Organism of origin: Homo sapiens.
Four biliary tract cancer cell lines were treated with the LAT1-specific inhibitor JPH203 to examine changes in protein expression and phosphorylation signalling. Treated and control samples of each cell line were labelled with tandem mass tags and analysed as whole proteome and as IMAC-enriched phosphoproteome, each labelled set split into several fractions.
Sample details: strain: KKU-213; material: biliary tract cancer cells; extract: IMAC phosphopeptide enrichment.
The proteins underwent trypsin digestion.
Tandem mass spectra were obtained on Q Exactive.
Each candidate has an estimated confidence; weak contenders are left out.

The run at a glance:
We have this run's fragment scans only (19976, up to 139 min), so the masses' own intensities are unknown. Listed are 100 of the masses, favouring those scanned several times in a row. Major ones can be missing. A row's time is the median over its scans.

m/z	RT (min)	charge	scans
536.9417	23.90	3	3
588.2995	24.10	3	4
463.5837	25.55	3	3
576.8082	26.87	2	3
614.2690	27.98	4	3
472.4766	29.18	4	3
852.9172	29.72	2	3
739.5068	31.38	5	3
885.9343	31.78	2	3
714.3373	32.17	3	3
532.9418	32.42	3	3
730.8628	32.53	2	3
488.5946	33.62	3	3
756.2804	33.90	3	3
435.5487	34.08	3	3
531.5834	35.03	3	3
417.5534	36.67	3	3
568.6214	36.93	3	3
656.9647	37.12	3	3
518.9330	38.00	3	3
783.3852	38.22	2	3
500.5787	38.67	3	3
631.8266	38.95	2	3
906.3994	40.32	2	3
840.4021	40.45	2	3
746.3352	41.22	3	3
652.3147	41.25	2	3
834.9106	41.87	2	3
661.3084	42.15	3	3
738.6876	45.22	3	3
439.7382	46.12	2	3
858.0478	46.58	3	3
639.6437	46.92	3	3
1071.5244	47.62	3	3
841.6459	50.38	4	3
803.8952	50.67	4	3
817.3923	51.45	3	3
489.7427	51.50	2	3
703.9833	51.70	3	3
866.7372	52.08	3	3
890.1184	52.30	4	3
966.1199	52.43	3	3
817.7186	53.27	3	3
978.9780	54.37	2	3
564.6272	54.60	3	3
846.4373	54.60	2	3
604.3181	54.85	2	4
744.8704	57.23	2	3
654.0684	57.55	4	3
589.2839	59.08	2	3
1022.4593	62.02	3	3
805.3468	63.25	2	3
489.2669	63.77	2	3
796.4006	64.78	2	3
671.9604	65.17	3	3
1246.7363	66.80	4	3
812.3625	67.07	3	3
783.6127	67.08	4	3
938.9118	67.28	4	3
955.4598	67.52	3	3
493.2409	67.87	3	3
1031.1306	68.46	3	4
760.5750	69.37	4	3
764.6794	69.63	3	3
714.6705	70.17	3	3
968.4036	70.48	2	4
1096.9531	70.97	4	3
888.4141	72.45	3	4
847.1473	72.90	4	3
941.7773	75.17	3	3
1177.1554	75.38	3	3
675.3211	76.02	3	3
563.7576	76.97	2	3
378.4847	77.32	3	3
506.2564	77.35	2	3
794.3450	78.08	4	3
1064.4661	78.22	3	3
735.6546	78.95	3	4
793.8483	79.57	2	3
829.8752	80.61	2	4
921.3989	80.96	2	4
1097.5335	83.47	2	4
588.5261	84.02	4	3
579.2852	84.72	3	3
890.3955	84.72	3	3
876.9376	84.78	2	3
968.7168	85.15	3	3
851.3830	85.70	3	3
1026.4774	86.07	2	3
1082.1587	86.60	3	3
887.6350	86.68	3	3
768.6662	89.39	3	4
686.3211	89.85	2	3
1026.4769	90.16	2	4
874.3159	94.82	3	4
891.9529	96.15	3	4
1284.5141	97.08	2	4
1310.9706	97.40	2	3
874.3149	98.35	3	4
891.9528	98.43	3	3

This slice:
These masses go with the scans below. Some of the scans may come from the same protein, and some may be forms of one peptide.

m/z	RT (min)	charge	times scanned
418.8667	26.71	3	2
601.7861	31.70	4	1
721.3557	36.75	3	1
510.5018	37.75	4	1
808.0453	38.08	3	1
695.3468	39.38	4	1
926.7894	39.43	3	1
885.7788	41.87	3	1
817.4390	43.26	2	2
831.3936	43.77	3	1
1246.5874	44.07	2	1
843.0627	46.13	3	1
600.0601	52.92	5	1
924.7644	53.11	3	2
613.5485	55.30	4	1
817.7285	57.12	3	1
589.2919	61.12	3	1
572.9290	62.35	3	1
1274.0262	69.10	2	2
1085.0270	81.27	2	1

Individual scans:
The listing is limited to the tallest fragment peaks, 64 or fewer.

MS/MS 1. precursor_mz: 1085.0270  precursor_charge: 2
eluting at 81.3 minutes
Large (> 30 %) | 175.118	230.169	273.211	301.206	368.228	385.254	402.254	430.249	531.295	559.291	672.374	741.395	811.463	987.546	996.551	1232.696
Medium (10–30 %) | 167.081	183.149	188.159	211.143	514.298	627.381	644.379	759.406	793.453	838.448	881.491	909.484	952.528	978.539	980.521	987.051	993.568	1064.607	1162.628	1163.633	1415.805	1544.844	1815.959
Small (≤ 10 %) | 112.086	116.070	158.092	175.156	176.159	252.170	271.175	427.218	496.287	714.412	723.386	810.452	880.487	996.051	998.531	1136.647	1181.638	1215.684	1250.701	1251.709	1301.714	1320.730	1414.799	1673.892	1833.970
Annotated peaks: 175.118 y1+, 385.254 y3+, 514.298 y4+, 627.381 y5+, 714.412 y6+, 811.463 y7+, 301.206 b1+, 430.249 b2+, 559.291 b3+, 672.374 b4+, 158.092 y1-NH3+, 271.175 y2-NH3+, 368.228 y3-NH3+, 496.287 y4-H2O+, 793.453 y7-H2O+, 880.487 y8-H3PO4+, 993.568 y9-H3PO4+, 1064.607 y10-H3PO4+, 1232.696 y12-H3PO4+, 741.395 b5-H3PO4+, 838.448 b6-H3PO4+, 909.484 b7-H3PO4+, 980.521 b8-H3PO4+, 273.211 a1+, 402.254 a2+, 531.295 a3+, 644.379 a4+, 183.149 internal PI-CO, 211.143 internal PI, 427.218 internal PSLE, 112.086 imm. R-NH3, 230.169 intact tag
ID: [+229.1629]-AEELS[+79.9663]PAALS[+79.9663]PSLEPIR
Match probability: 99%
Next best: none

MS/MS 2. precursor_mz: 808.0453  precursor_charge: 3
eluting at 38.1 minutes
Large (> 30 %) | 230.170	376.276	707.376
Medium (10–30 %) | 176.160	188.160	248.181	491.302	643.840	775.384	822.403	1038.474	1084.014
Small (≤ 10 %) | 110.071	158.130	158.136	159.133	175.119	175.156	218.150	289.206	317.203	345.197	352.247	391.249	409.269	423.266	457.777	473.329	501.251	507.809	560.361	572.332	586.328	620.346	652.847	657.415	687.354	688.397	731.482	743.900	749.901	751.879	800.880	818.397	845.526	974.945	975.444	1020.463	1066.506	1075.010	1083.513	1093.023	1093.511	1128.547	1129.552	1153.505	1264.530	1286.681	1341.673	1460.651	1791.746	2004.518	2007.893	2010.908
Annotated peaks: 376.276 y1+, 491.302 y2+, 620.346 y3+, 707.376 y4+, 822.403 y5+, 1038.474 y7+, 1153.505 y8+, 317.203 b1+, 731.482 b3+, 845.526 b4+, 423.266 b4++, 1020.463 y7-H2O+, 1264.530 y9-H2O+, 457.777 b5-H3PO4++, 586.328 b7-H3PO4++, 1286.681 b8-H3PO4+, 643.840 b8-H3PO4++, 687.354 b9-H3PO4++, 751.879 b10-H3PO4++, 974.945 b14-H3PO4++, 289.206 a1+, 775.384 precursor-H3PO4+++, 230.170 intact tag, 975.444 b14-H3PO4++ iso1
ID: [+229.1629]-SGK[+229.1629]NS[+79.9663]QEDSEDSEDK[+229.1629]
Match probability: 99%
Next best: none

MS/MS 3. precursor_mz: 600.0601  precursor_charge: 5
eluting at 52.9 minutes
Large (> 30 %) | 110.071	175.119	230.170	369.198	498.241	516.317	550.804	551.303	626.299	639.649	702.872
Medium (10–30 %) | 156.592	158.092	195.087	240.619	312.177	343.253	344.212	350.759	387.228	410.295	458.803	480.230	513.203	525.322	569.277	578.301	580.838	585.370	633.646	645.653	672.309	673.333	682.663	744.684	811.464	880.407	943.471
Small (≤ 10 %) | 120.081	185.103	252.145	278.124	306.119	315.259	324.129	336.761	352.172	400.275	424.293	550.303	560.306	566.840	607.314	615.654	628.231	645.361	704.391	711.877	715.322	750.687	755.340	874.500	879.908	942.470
Annotated peaks: 175.119 y1+, 312.177 y2+, 156.592 y2++, 369.198 y3+, 185.103 y3++, 498.241 y4+, 569.277 y5+, 626.299 y6+, 755.340 y7+, 343.253 b1+, 350.759 b2++, 424.293 b3++, 158.092 y1-NH3+, 352.172 y3-NH3+, 480.230 y4-H2O+, 240.619 y4-H2O++, 458.803 b4-H3PO4++, 516.317 b5-H3PO4++, 580.838 b6-H3PO4++, 645.361 b7-H3PO4++, 702.872 b8-H3PO4++, 315.259 a1+, 195.087 internal GH, 306.119 internal EGH-H2O, 324.129 internal EGH, 110.071 imm. H, 120.081 imm. F, 230.170 intact tag
ID: [+229.1629]-LK[+229.1629]FS[+79.9663]DEEDGRDS[+79.9663]DEEGAEGHR
Match probability: 99%
Next best: none

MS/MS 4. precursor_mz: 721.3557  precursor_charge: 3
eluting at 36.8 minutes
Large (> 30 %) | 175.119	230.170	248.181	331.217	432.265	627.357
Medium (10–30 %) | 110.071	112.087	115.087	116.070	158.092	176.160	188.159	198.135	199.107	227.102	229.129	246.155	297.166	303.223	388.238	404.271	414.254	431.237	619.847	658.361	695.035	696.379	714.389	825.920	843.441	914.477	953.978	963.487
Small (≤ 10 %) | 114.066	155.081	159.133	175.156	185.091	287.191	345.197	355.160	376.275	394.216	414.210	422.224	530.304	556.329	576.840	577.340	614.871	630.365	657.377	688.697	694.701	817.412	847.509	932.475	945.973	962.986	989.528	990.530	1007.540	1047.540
Annotated peaks: 175.119 y1+, 246.155 y2+, 431.237 y4+, 530.304 y5+, 627.357 y6+, 714.389 y7+, 331.217 b1+, 432.265 b2+, 658.361 b4+, 843.441 b6+, 914.477 b7+, 158.092 y1-NH3+, 229.129 y2-NH3+, 414.210 y4-NH3+, 696.379 y7-H2O+, 1007.540 y10-NH3+, 414.254 b2-H2O+, 303.223 a1+, 404.271 a2+, 630.365 a4+, 688.697 precursor-H3PO4+++, 155.081 internal GP, 185.091 internal SP, 199.107 internal TP, 227.102 internal PQ[+0.9840], 355.160 internal PQ[+0.9840]Q, 112.087 imm. R-NH3, 230.170 intact tag
ID: [+229.1629]-TTPQ[+0.9840]QGAS[+79.9663]GPGRSPVGQAR
Match probability: 70%
Next best: [+229.1629]-TTPQQ[+0.9840]GAS[+79.9663]GPGRSPVGQAR [20%]

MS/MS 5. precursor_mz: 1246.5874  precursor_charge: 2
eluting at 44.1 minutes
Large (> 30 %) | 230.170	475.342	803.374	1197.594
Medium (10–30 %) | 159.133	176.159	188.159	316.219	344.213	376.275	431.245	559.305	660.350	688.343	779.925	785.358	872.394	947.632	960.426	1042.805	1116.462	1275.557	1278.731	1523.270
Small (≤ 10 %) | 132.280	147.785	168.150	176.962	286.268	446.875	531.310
Annotated peaks: 376.275 y1+, 475.342 y2+, 947.632 y4+, 1278.731 y7+, 344.213 b1+, 431.245 b2+, 559.305 b3+, 688.343 b4+, 803.374 b5+, 785.358 b5-H2O+, 872.394 b6-H3PO4+, 1116.462 b8-H3PO4+, 960.426 b13-H3PO4++, 316.219 a1+, 531.310 a3+, 660.350 a4+, 1197.594 precursor-H3PO4++, 230.170 intact tag
ID: [+229.1629]-NSQEDS[+79.9663]EDSEDK[+229.1629]DVK[+229.1629]
Match probability: 99%
Next best: none

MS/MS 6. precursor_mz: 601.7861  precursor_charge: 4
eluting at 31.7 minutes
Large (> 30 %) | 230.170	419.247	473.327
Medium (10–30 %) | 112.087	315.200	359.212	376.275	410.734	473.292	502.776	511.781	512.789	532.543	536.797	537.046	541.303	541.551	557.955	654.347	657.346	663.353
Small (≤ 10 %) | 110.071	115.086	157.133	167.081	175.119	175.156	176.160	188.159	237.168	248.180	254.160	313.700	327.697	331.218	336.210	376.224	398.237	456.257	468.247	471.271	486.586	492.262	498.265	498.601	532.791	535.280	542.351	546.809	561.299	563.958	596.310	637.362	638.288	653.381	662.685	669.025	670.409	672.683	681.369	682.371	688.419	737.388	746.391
Annotated peaks: 376.275 y1+, 473.327 y2+, 237.168 y2++, 359.212 b1+, 336.210 b3++, 542.351 y3-H3PO4+, 670.409 y4-H3PO4+, 471.271 y6-H3PO4++, 327.697 b3-NH3++, 376.224 b4-NH3++, 419.247 b5-H3PO4++, 331.218 a1+, 112.087 imm. R-NH3, 230.170 intact tag
ID: [+229.1629]-ERRPS[+79.9663]PGEM[+15.9949]RDQS[+79.9663]PK[+229.1629]
Match probability: 99%
Next best: none

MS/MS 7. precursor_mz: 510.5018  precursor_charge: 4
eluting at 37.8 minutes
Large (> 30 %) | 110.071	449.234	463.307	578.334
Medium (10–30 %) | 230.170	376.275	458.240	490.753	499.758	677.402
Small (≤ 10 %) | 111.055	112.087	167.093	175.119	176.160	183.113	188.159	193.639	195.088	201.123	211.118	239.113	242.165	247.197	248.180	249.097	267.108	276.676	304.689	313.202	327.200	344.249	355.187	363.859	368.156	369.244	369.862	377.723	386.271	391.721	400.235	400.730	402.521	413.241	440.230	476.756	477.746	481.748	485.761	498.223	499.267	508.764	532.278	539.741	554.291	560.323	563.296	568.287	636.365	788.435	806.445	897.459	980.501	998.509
Annotated peaks: 376.275 y1+, 463.307 y2+, 578.334 y3+, 677.402 y4+, 806.445 y5+, 386.271 b1+, 193.639 b1++, 242.165 b2++, 498.223 b6++, 560.323 y3-H2O+, 788.435 y5-H2O+, 276.676 b3-H3PO4++, 327.200 b4-H3PO4++, 391.721 b5-H3PO4++, 897.459 b6-H3PO4+, 449.234 b6-H3PO4++, 998.509 b7-H3PO4+, 499.758 b7-H3PO4++, 539.741 b7-H2O++, 568.287 b8-H3PO4++, 211.118 internal TH-CO, 239.113 internal TH, 249.097 internal HE-H2O, 267.108 internal HE, 368.156 internal THE, 110.071 imm. H, 112.087 imm. R-NH3, 230.170 intact tag
ID: [+229.1629]-RPS[+79.9663]TEDTHEVDSK[+229.1629]
Match probability: 90%
Next best: [+229.1629]-RPST[+79.9663]EDTHEVDSK[+229.1629] [5%]

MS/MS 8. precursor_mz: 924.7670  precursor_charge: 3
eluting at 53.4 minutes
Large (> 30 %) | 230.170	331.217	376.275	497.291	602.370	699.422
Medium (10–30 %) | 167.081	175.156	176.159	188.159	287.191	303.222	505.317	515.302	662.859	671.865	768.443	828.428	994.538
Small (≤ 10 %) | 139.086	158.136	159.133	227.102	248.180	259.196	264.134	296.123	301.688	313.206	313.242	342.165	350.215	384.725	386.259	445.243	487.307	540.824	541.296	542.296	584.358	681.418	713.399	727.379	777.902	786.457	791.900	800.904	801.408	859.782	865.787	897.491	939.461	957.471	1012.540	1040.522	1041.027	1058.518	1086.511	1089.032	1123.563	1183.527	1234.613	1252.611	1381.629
Annotated peaks: 376.275 y1+, 505.317 y2+, 602.370 y3+, 301.688 y3++, 699.422 y4+, 350.215 y4++, 331.217 b1+, 487.307 y2-H2O+, 584.358 y3-H2O+, 681.418 y4-H2O+, 768.443 y5-H3PO4+, 384.725 y5-H3PO4++, 897.491 y6-H3PO4+, 994.538 y7-H3PO4+, 1040.522 y14-H3PO4++, 497.291 b3-H3PO4+, 540.824 b6-H3PO4++, 662.859 b8-H3PO4++, 727.379 b9-H3PO4++, 791.900 b10-H3PO4++, 303.222 a1+, 227.102 internal EP, 713.399 internal PK[+229.1629]EE, 828.428 internal PK[+229.1629]EED, 957.471 internal PK[+229.1629]EEDE, 230.170 intact tag, 1041.027 y14-H3PO4++ iso1
ID: [+229.1629]-TPS[+79.9663]PK[+229.1629]EEDEEPES[+79.9663]PPEK[+229.1629]
Match probability: 98%
Next best: none

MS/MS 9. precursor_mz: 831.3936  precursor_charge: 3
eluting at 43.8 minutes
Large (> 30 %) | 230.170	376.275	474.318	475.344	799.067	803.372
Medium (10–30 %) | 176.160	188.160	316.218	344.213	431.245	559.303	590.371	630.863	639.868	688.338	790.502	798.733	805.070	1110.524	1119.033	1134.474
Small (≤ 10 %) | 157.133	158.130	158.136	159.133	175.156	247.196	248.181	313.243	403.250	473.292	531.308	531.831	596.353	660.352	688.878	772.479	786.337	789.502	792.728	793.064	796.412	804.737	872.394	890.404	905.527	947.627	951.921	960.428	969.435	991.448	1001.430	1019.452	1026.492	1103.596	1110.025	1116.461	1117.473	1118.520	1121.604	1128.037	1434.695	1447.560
Same neutral mass as scan 5, in a different charge state and at about the same time. A modification may sit on another residue here, which would move the fragments between the two sites. Shared peaks include that scan's b1+, b2+, b3+, b5+, y1+, y2+ and y4+.
Annotated peaks: 376.275 y1+, 475.344 y2+, 590.371 y3+, 947.627 y4+, 474.318 y4++, 531.831 y5++, 596.353 y6++, 344.213 b1+, 431.245 b2+, 559.303 b3+, 803.372 b5+, 890.404 b6+, 1019.452 b7+, 1134.474 b8+, 630.863 y7-H3PO4++, 796.412 y10-H3PO4++, 872.394 b6-H2O+, 1001.430 b7-H2O+, 1116.461 b8-H2O+, 1447.560 b11-H3PO4+, 960.428 b13-H3PO4++, 316.218 a1+, 403.250 a2+, 531.308 a3+, 991.448 a7+, 798.733 precursor-H3PO4+++, 473.292 internal DK[+229.1629], 230.170 intact tag, 799.067 precursor-H3PO4+++ iso1, 1117.473 b8-H2O+ iso1
ID: [+229.1629]-NSQEDSEDS[+79.9663]EDK[+229.1629]DVK[+229.1629]
Match probability: 99%
Next best: none

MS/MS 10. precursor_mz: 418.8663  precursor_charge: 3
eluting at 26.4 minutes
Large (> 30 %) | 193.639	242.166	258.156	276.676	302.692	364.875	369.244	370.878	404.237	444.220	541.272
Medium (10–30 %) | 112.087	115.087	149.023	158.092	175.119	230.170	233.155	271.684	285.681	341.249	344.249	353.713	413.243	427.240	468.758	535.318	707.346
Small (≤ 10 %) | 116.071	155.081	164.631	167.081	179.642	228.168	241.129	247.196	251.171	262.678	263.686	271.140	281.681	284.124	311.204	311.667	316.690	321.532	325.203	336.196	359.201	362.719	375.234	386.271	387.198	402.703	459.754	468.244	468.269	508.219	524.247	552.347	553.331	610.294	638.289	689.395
Annotated peaks: 175.119 y1+, 508.219 y4+, 386.271 b1+, 193.639 b1++, 242.166 b2++, 402.703 b5++, 158.092 y1-NH3+, 258.156 y2-CH4SO+, 387.198 y3-CH4SO+, 444.220 y4-CH4SO+, 541.272 y5-CH4SO+, 552.347 b3-H3PO4+, 276.676 b3-H3PO4++, 325.203 b4-H3PO4++, 353.713 b5-H3PO4++, 284.124 internal PGE, 112.087 imm. R-NH3, 230.170 intact tag
ID: [+229.1629]-RPS[+79.9663]PGEM[+15.9949]R
Match probability: 99%
Next best: none

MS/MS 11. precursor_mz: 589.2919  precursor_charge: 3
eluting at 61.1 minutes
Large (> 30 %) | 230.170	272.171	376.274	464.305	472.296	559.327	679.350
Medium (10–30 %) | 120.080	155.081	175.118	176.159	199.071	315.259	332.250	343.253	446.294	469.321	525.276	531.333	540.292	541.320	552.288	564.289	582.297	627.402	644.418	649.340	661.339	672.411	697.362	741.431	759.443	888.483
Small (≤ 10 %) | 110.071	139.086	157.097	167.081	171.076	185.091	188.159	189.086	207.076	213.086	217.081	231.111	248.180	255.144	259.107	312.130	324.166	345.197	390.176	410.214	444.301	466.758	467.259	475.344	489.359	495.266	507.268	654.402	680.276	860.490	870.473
Annotated peaks: 175.118 y1+, 272.171 y2+, 312.130 y5++, 680.276 y6+, 343.253 b1+, 472.296 b2+, 559.327 b3+, 672.411 b4+, 759.443 b5+, 888.483 b6+, 255.144 y2-NH3+, 525.276 y5-H3PO4+, 582.297 y6-H3PO4+, 679.350 y7-H3PO4+, 541.320 b3-H2O+, 654.402 b4-H2O+, 741.431 b5-H2O+, 870.473 b6-H2O+, 315.259 a1+, 444.301 a2+, 531.333 a3+, 644.418 a4+, 860.490 a6+, 155.081 internal PG, 157.097 internal PS-CO, 167.081 internal PS-H2O, 185.091 internal PS, 189.086 internal ES-CO, 199.071 internal ES-H2O, 217.081 internal ES, 230.170 intact tag
ID: [+229.1629]-LESLSETPGPSS[+79.9663]PR
Match probability: 90%
Next best: [+229.1629]-LESLSETPGPS[+79.9663]SPR [5%]

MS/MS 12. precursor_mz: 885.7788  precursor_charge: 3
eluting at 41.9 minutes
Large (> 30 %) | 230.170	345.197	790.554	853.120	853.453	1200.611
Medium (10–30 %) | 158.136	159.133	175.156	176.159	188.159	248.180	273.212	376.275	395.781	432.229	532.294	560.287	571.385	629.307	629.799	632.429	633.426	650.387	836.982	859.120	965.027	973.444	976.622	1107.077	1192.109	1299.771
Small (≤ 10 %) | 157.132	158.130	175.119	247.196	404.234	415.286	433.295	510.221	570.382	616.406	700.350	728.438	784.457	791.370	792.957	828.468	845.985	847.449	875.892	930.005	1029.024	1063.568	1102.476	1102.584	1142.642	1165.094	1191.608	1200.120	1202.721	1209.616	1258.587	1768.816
Annotated peaks: 376.275 y1+, 790.554 y3+, 395.781 y3++, 976.622 y5+, 1202.721 y7+, 1299.771 y8+, 650.387 y8++, 728.438 y9++, 792.957 y10++, 965.027 y14++, 345.197 b1+, 432.229 b2+, 560.287 b3+, 1063.568 y16-H3PO4++, 1107.077 y17-H3PO4++, 629.307 b4-H3PO4+, 700.350 b5-H3PO4+, 973.444 b8-H3PO4+, 1102.476 b9-H3PO4+, 1258.587 b10-H3PO4+, 629.799 b10-H3PO4++, 791.370 b13-H3PO4++, 404.234 a2+, 532.294 a3+, 853.120 precursor-H3PO4+++, 415.286 internal GK[+229.1629], 510.221 internal PPEAD, 230.170 intact tag, 853.453 precursor-H3PO4+++ iso1
ID: [+229.1629]-DSQS[+79.9663]ASGEERPPEADGK[+229.1629]K[+229.1629]
Match probability: 95%
Next best: none

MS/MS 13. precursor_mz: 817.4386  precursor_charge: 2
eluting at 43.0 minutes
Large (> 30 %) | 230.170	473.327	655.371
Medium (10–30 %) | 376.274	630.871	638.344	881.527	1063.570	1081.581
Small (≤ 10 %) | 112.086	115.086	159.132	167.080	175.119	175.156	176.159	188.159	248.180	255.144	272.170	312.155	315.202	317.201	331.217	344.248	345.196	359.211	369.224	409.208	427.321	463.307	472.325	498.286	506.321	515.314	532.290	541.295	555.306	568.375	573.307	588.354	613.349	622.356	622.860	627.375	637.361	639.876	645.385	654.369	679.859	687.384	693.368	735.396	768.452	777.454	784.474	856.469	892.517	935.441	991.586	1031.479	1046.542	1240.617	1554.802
Annotated peaks: 376.274 y1+, 473.327 y2+, 588.354 y3+, 784.474 y5+, 881.527 y6+, 359.211 b1+, 515.314 b2+, 498.286 b2-NH3+, 555.306 b3-NH3+, 655.371 b4-H3PO4+, 1063.570 b8-H3PO4+, 532.290 b8-H3PO4++, 331.217 a1+, 768.452 precursor-H3PO4++, 312.155 internal PVD, 409.208 internal PPVD, 112.086 imm. R-NH3, 230.170 intact tag
ID: [+229.1629]-ERGT[+79.9663]PPVDPK[+229.1629]
Match probability: 99%
Next best: none

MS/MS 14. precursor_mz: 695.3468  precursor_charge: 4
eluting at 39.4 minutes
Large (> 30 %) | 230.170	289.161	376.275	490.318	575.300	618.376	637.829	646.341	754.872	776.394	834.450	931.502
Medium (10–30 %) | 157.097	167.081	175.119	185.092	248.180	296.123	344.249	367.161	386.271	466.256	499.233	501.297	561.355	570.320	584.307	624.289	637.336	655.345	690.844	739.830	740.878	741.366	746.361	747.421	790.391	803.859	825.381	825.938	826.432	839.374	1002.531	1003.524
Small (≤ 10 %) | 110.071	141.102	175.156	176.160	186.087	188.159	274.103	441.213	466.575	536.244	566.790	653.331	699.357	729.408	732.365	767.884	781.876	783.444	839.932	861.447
Annotated peaks: 376.275 y1+, 490.318 y2+, 561.355 y3+, 618.376 y4+, 747.421 y5+, 834.450 y6+, 931.502 y7+, 466.256 y7++, 1002.531 y8+, 386.271 b1+, 501.297 b2+, 441.213 b5++, 624.289 b9++, 739.830 b12++, 803.859 b13++, 536.244 b13+++, 839.374 b14++, 729.408 y5-H2O+, 570.320 b3-H3PO4+, 783.444 b5-H3PO4+, 575.300 b9-H3PO4++, 754.872 b13-H3PO4++, 790.391 b14-H3PO4++, 839.932 b15-H3PO4++, 690.844 precursor-H2O++++, 157.097 internal PS-CO, 167.081 internal PS-H2O, 185.092 internal PS, 186.087 internal GQ, 274.103 internal SEG, 367.161 internal PPGD, 230.170 intact tag
ID: [+229.1629]-RDS[+79.9663]GRPPGDSSGQAVAPSEGANK[+229.1629]
Match probability: 98%
Next best: none

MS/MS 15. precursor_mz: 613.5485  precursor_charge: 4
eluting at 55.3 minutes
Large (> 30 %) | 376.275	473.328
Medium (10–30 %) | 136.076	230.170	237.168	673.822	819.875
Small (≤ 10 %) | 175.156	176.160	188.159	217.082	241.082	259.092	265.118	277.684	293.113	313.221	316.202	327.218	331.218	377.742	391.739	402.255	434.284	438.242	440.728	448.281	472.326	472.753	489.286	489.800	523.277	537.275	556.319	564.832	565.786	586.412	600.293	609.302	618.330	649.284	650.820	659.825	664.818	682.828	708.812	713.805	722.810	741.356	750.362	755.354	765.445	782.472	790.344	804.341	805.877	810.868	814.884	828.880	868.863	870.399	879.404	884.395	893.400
Annotated peaks: 376.275 y1+, 473.328 y2+, 237.168 y2++, 586.412 y3+, 331.218 b1+, 402.255 b2+, 489.286 b3+, 618.330 b4+, 438.242 b6++, 722.810 b11++, 804.341 b12++, 868.863 b13++, 472.753 b7-H3PO4++, 537.275 b8-H3PO4++, 565.786 b9-H3PO4++, 649.284 b10-H2O++, 673.822 b11-H3PO4++, 713.805 b11-H2O++, 755.354 b12-H3PO4++, 819.875 b13-H3PO4++, 884.395 b14-H3PO4++, 217.082 internal SE, 241.082 internal EE-H2O, 259.092 internal EE, 265.118 internal EY-CO, 293.113 internal EY, 136.076 imm. Y, 230.170 intact tag
ID: [+229.1629]-TASETRS[+79.9663]EGSEYEEIPK[+229.1629]
Match probability: 90%
Next best: [+229.1629]-TASET[+79.9663]RSEGSEYEEIPK[+229.1629] [5%]

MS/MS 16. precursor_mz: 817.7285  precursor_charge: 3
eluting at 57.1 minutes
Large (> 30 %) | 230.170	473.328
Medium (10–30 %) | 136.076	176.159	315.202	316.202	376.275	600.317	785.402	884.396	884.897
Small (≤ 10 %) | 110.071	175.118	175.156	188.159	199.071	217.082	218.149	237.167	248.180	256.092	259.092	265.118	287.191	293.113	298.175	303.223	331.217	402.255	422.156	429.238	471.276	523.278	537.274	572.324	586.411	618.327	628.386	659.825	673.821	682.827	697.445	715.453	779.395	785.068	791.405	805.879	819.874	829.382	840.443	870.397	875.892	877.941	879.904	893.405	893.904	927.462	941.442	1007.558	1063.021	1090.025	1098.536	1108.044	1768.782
The same neutral mass as scan 15, at another charge, but 2 min later. A modification may sit on another residue here, which would move the fragments between the two sites. Shared peaks include that scan's b1+, b2+, b4+, y1+, y2+, y2++ and y3+.
Annotated peaks: 376.275 y1+, 473.328 y2+, 237.167 y2++, 586.411 y3+, 715.453 y4+, 1007.558 y6+, 331.217 b1+, 402.255 b2+, 618.327 b4+, 697.445 y4-H2O+, 471.276 b3-H2O+, 600.317 b4-H2O+, 429.238 b6-H3PO4++, 537.274 b8-H3PO4++, 673.821 b11-H3PO4++, 819.874 b13-H3PO4++, 884.396 b14-H3PO4++, 303.223 a1+, 785.068 precursor-H3PO4+++, 199.071 internal SE-H2O, 217.082 internal SE, 259.092 internal EE, 265.118 internal EY-CO, 293.113 internal EY, 422.156 internal EYE, 136.076 imm. Y, 230.170 intact tag, 884.897 b14-H3PO4++ iso1
ID: [+229.1629]-TASET[+79.9663]RSEGSEYEEIPK[+229.1629]
Match probability: 60%
Next best: [+229.1629]-TAS[+79.9663]ETRSEGSEYEEIPK[+229.1629] [35%]

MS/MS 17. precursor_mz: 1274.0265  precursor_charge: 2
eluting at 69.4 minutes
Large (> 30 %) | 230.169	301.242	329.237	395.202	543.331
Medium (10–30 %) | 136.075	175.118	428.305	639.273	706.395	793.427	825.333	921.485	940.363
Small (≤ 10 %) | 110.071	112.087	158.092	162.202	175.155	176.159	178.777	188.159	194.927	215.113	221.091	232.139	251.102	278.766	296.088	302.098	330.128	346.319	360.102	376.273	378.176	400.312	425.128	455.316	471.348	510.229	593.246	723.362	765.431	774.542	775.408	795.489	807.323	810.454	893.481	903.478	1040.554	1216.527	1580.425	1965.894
Annotated peaks: 175.118 y1+, 232.139 y2+, 395.202 y3+, 510.229 y4+, 639.273 y5+, 825.333 y7+, 940.363 y8+, 329.237 b1+, 428.305 b2+, 543.331 b3+, 706.395 b4+, 793.427 b5+, 921.485 b6+, 158.092 y1-NH3+, 215.113 y2-NH3+, 378.176 y3-NH3+, 807.323 y7-H2O+, 903.478 b6-H2O+, 301.242 a1+, 400.312 a2+, 765.431 a5+, 221.091 internal YG, 251.102 internal YS, 302.098 internal DDA, 360.102 internal DED, 112.087 imm. R-NH3, 136.075 imm. Y, 230.169 intact tag
ID: [+229.1629]-VVDYSQFQES[+79.9663]DDADEDYGR
Match probability: 99%
Next best: none

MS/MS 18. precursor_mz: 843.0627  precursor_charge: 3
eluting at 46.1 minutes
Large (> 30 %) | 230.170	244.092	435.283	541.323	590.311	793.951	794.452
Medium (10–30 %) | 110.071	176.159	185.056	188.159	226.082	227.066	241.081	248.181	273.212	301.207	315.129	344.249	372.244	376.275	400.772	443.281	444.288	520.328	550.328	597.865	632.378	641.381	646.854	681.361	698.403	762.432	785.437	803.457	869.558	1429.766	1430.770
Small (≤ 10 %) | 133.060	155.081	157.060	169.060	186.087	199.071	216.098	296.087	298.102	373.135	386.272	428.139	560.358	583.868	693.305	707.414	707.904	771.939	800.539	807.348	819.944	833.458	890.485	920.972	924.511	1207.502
Annotated peaks: 301.207 b1+, 372.244 b2+, 443.281 b3+, 800.539 b4+, 400.772 b4++, 590.311 b7++, 646.854 b8++, 373.135 y3-H2O+, 869.558 b5-H3PO4+, 435.283 b5-H3PO4++, 541.323 b7-H3PO4++, 597.865 b8-H3PO4++, 641.381 b9-H3PO4++, 681.361 b9-H2O++, 698.403 b10-H3PO4++, 762.432 b11-H3PO4++, 273.212 a1+, 344.249 a2+, 315.129 internal DQA, 230.170 intact tag
ID: [+229.1629]-AAAK[+229.1629]S[+79.9663]PDLSNQNSDQANEE
Match probability: 70%
Next best: something unlisted [30%]

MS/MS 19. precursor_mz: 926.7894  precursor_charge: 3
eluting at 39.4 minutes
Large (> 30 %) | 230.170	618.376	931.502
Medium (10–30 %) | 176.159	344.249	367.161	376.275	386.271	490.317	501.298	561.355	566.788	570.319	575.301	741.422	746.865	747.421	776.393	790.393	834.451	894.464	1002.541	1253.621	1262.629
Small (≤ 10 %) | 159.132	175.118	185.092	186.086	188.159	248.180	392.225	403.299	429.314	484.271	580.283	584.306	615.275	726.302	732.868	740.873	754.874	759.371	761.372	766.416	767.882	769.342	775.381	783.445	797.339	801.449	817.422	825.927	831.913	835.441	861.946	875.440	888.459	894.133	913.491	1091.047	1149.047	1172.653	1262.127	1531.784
The same neutral mass as scan 14, at another charge and at about the same time. Recurring here: that scan's y1+, y2+, y3+, y4+, y5+, y6+, y7+ and y8+.
Annotated peaks: 376.275 y1+, 490.317 y2+, 561.355 y3+, 618.376 y4+, 747.421 y5+, 834.451 y6+, 931.502 y7+, 1002.541 y8+, 1172.653 y10+, 1531.784 y14+, 386.271 b1+, 501.298 b2+, 817.422 y6-NH3+, 913.491 y7-H2O+, 484.271 b2-NH3+, 570.319 b3-H3PO4+, 783.445 b5-H3PO4+, 392.225 b5-H3PO4++, 575.301 b9-H3PO4++, 754.874 b13-H3PO4++, 790.393 b14-H3PO4++, 875.440 b16-H3PO4++, 894.133 precursor-H3PO4+++, 185.092 internal PS, 186.086 internal GQ, 367.161 internal PPGD, 230.170 intact tag, 894.464 precursor-H3PO4+++ iso1
ID: [+229.1629]-RDS[+79.9663]GRPPGDSSGQAVAPSEGANK[+229.1629]
Match probability: 70%
Next best: [+229.1629]-RDSGRPPGDSS[+79.9663]GQAVAPSEGANK[+229.1629] [15%]; [+229.1629]-RDSGRPPGDS[+79.9663]SGQAVAPSEGANK[+229.1629] [10%]

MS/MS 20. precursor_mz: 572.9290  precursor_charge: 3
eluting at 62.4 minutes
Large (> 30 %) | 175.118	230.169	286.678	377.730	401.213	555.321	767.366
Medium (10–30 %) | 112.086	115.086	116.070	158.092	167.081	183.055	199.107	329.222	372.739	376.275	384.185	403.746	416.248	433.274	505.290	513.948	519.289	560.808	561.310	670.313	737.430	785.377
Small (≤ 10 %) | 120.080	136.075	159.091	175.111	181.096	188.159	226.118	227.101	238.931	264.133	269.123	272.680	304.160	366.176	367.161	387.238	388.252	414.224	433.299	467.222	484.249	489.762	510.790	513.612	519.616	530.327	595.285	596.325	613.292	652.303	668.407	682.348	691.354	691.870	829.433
Annotated peaks: 175.118 y1+, 304.160 y2+, 401.213 y3+, 416.248 b1+, 286.678 b2++, 158.092 y1-NH3+, 384.185 y3-NH3+, 484.249 y4-H3PO4+, 613.292 y5-H3PO4+, 670.313 y6-H3PO4+, 767.366 y7-H3PO4+, 555.321 b2-NH3+, 668.407 b3-NH3+, 377.730 b4-H3PO4++, 519.289 b7-H3PO4++, 388.252 a1+, 199.107 internal PE-CO, 227.101 internal PE, 112.086 imm. R-NH3, 159.091 imm. W, 230.169 intact tag
ID: [+229.1629]-WRLS[+79.9663]PGET[+79.9663]PER
Match probability: 99%
Next best: none

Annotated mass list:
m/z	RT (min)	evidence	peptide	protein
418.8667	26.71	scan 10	[+229.1629]-RPS[+79.9663]PGEM[+15.9949]R	PPP1R18
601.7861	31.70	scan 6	[+229.1629]-ERRPS[+79.9663]PGEM[+15.9949]RDQS[+79.9663]PK[+229.1629]	PPP1R18
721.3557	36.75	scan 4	[+229.1629]-TTPQ[+0.9840]QGAS[+79.9663]GPGRSPVGQAR (uncertain)	ARHGEF5
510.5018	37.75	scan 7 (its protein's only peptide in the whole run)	[+229.1629]-RPS[+79.9663]TEDTHEVDSK[+229.1629] (site uncertain)	TRPM7 (rests on one peptide)
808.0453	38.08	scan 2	[+229.1629]-SGK[+229.1629]NS[+79.9663]QEDSEDSEDK[+229.1629]	NUCKS1
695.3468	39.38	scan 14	[+229.1629]-RDS[+79.9663]GRPPGDSSGQAVAPSEGANK[+229.1629]	ARHGEF5
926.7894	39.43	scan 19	[+229.1629]-RDS[+79.9663]GRPPGDSSGQAVAPSEGANK[+229.1629] (site uncertain)	ARHGEF5
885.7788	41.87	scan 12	[+229.1629]-DSQS[+79.9663]ASGEERPPEADGK[+229.1629]K[+229.1629]	PRRC2A
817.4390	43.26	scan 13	[+229.1629]-ERGT[+79.9663]PPVDPK[+229.1629]	PRRC2A
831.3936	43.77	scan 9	[+229.1629]-NSQEDSEDS[+79.9663]EDK[+229.1629]DVK[+229.1629]	NUCKS1
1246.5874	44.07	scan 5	[+229.1629]-NSQEDS[+79.9663]EDSEDK[+229.1629]DVK[+229.1629]	NUCKS1
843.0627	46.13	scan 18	[+229.1629]-AAAK[+229.1629]S[+79.9663]PDLSNQNSDQANEE (uncertain)	PRRC2A, if the peptide is right
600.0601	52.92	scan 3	[+229.1629]-LK[+229.1629]FS[+79.9663]DEEDGRDS[+79.9663]DEEGAEGHR	PRRC2A
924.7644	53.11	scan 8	[+229.1629]-TPS[+79.9663]PK[+229.1629]EEDEEPES[+79.9663]PPEK[+229.1629]	NUCKS1
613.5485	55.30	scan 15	[+229.1629]-TASETRS[+79.9663]EGSEYEEIPK[+229.1629] (site uncertain)	PRRC2A
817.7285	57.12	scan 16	[+229.1629]-TASET[+79.9663]RSEGSEYEEIPK[+229.1629] (site uncertain)	PRRC2A
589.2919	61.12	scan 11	[+229.1629]-LESLSETPGPSS[+79.9663]PR (site uncertain)	ARHGEF5
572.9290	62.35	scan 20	[+229.1629]-WRLS[+79.9663]PGET[+79.9663]PER	PPP1R18
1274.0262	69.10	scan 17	[+229.1629]-VVDYSQFQES[+79.9663]DDADEDYGR	NUCKS1
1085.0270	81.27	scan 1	[+229.1629]-AEELS[+79.9663]PAALS[+79.9663]PSLEPIR	ARHGEF5

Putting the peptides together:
- Scans 1, 4, 11, 14 and 19: 4 peptides of Rho guanine nucleotide exchange factor 5 (ARHGEF5, Q12774). These scans cover residues 441-457, 971-989, 1009-1031 and 1115-1128 of its 1597 residues.
- Scans 2, 5, 8, 9 and 17: 4 peptides of Nuclear ubiquitous casein and cyclin-dependent kinase substrate 1 (NUCKS1, Q9H1E3). These scans cover residues 10-28, 50-67 and 202-218 of its 243 residues.
- Scans 3, 12, 13, 15 and 16: 4 peptides of Protein PRRC2A (PRRC2A, P48634). These scans cover residues 339-377, 779-788 and 1083-1099 of its 2157 residues. Scan 18 may belong here too.
- Scans 6, 10 and 20: 3 peptides of Phostensin (PPP1R18, Q6NYC8). These scans cover residues 121-135 and 192-202 of its 613 residues.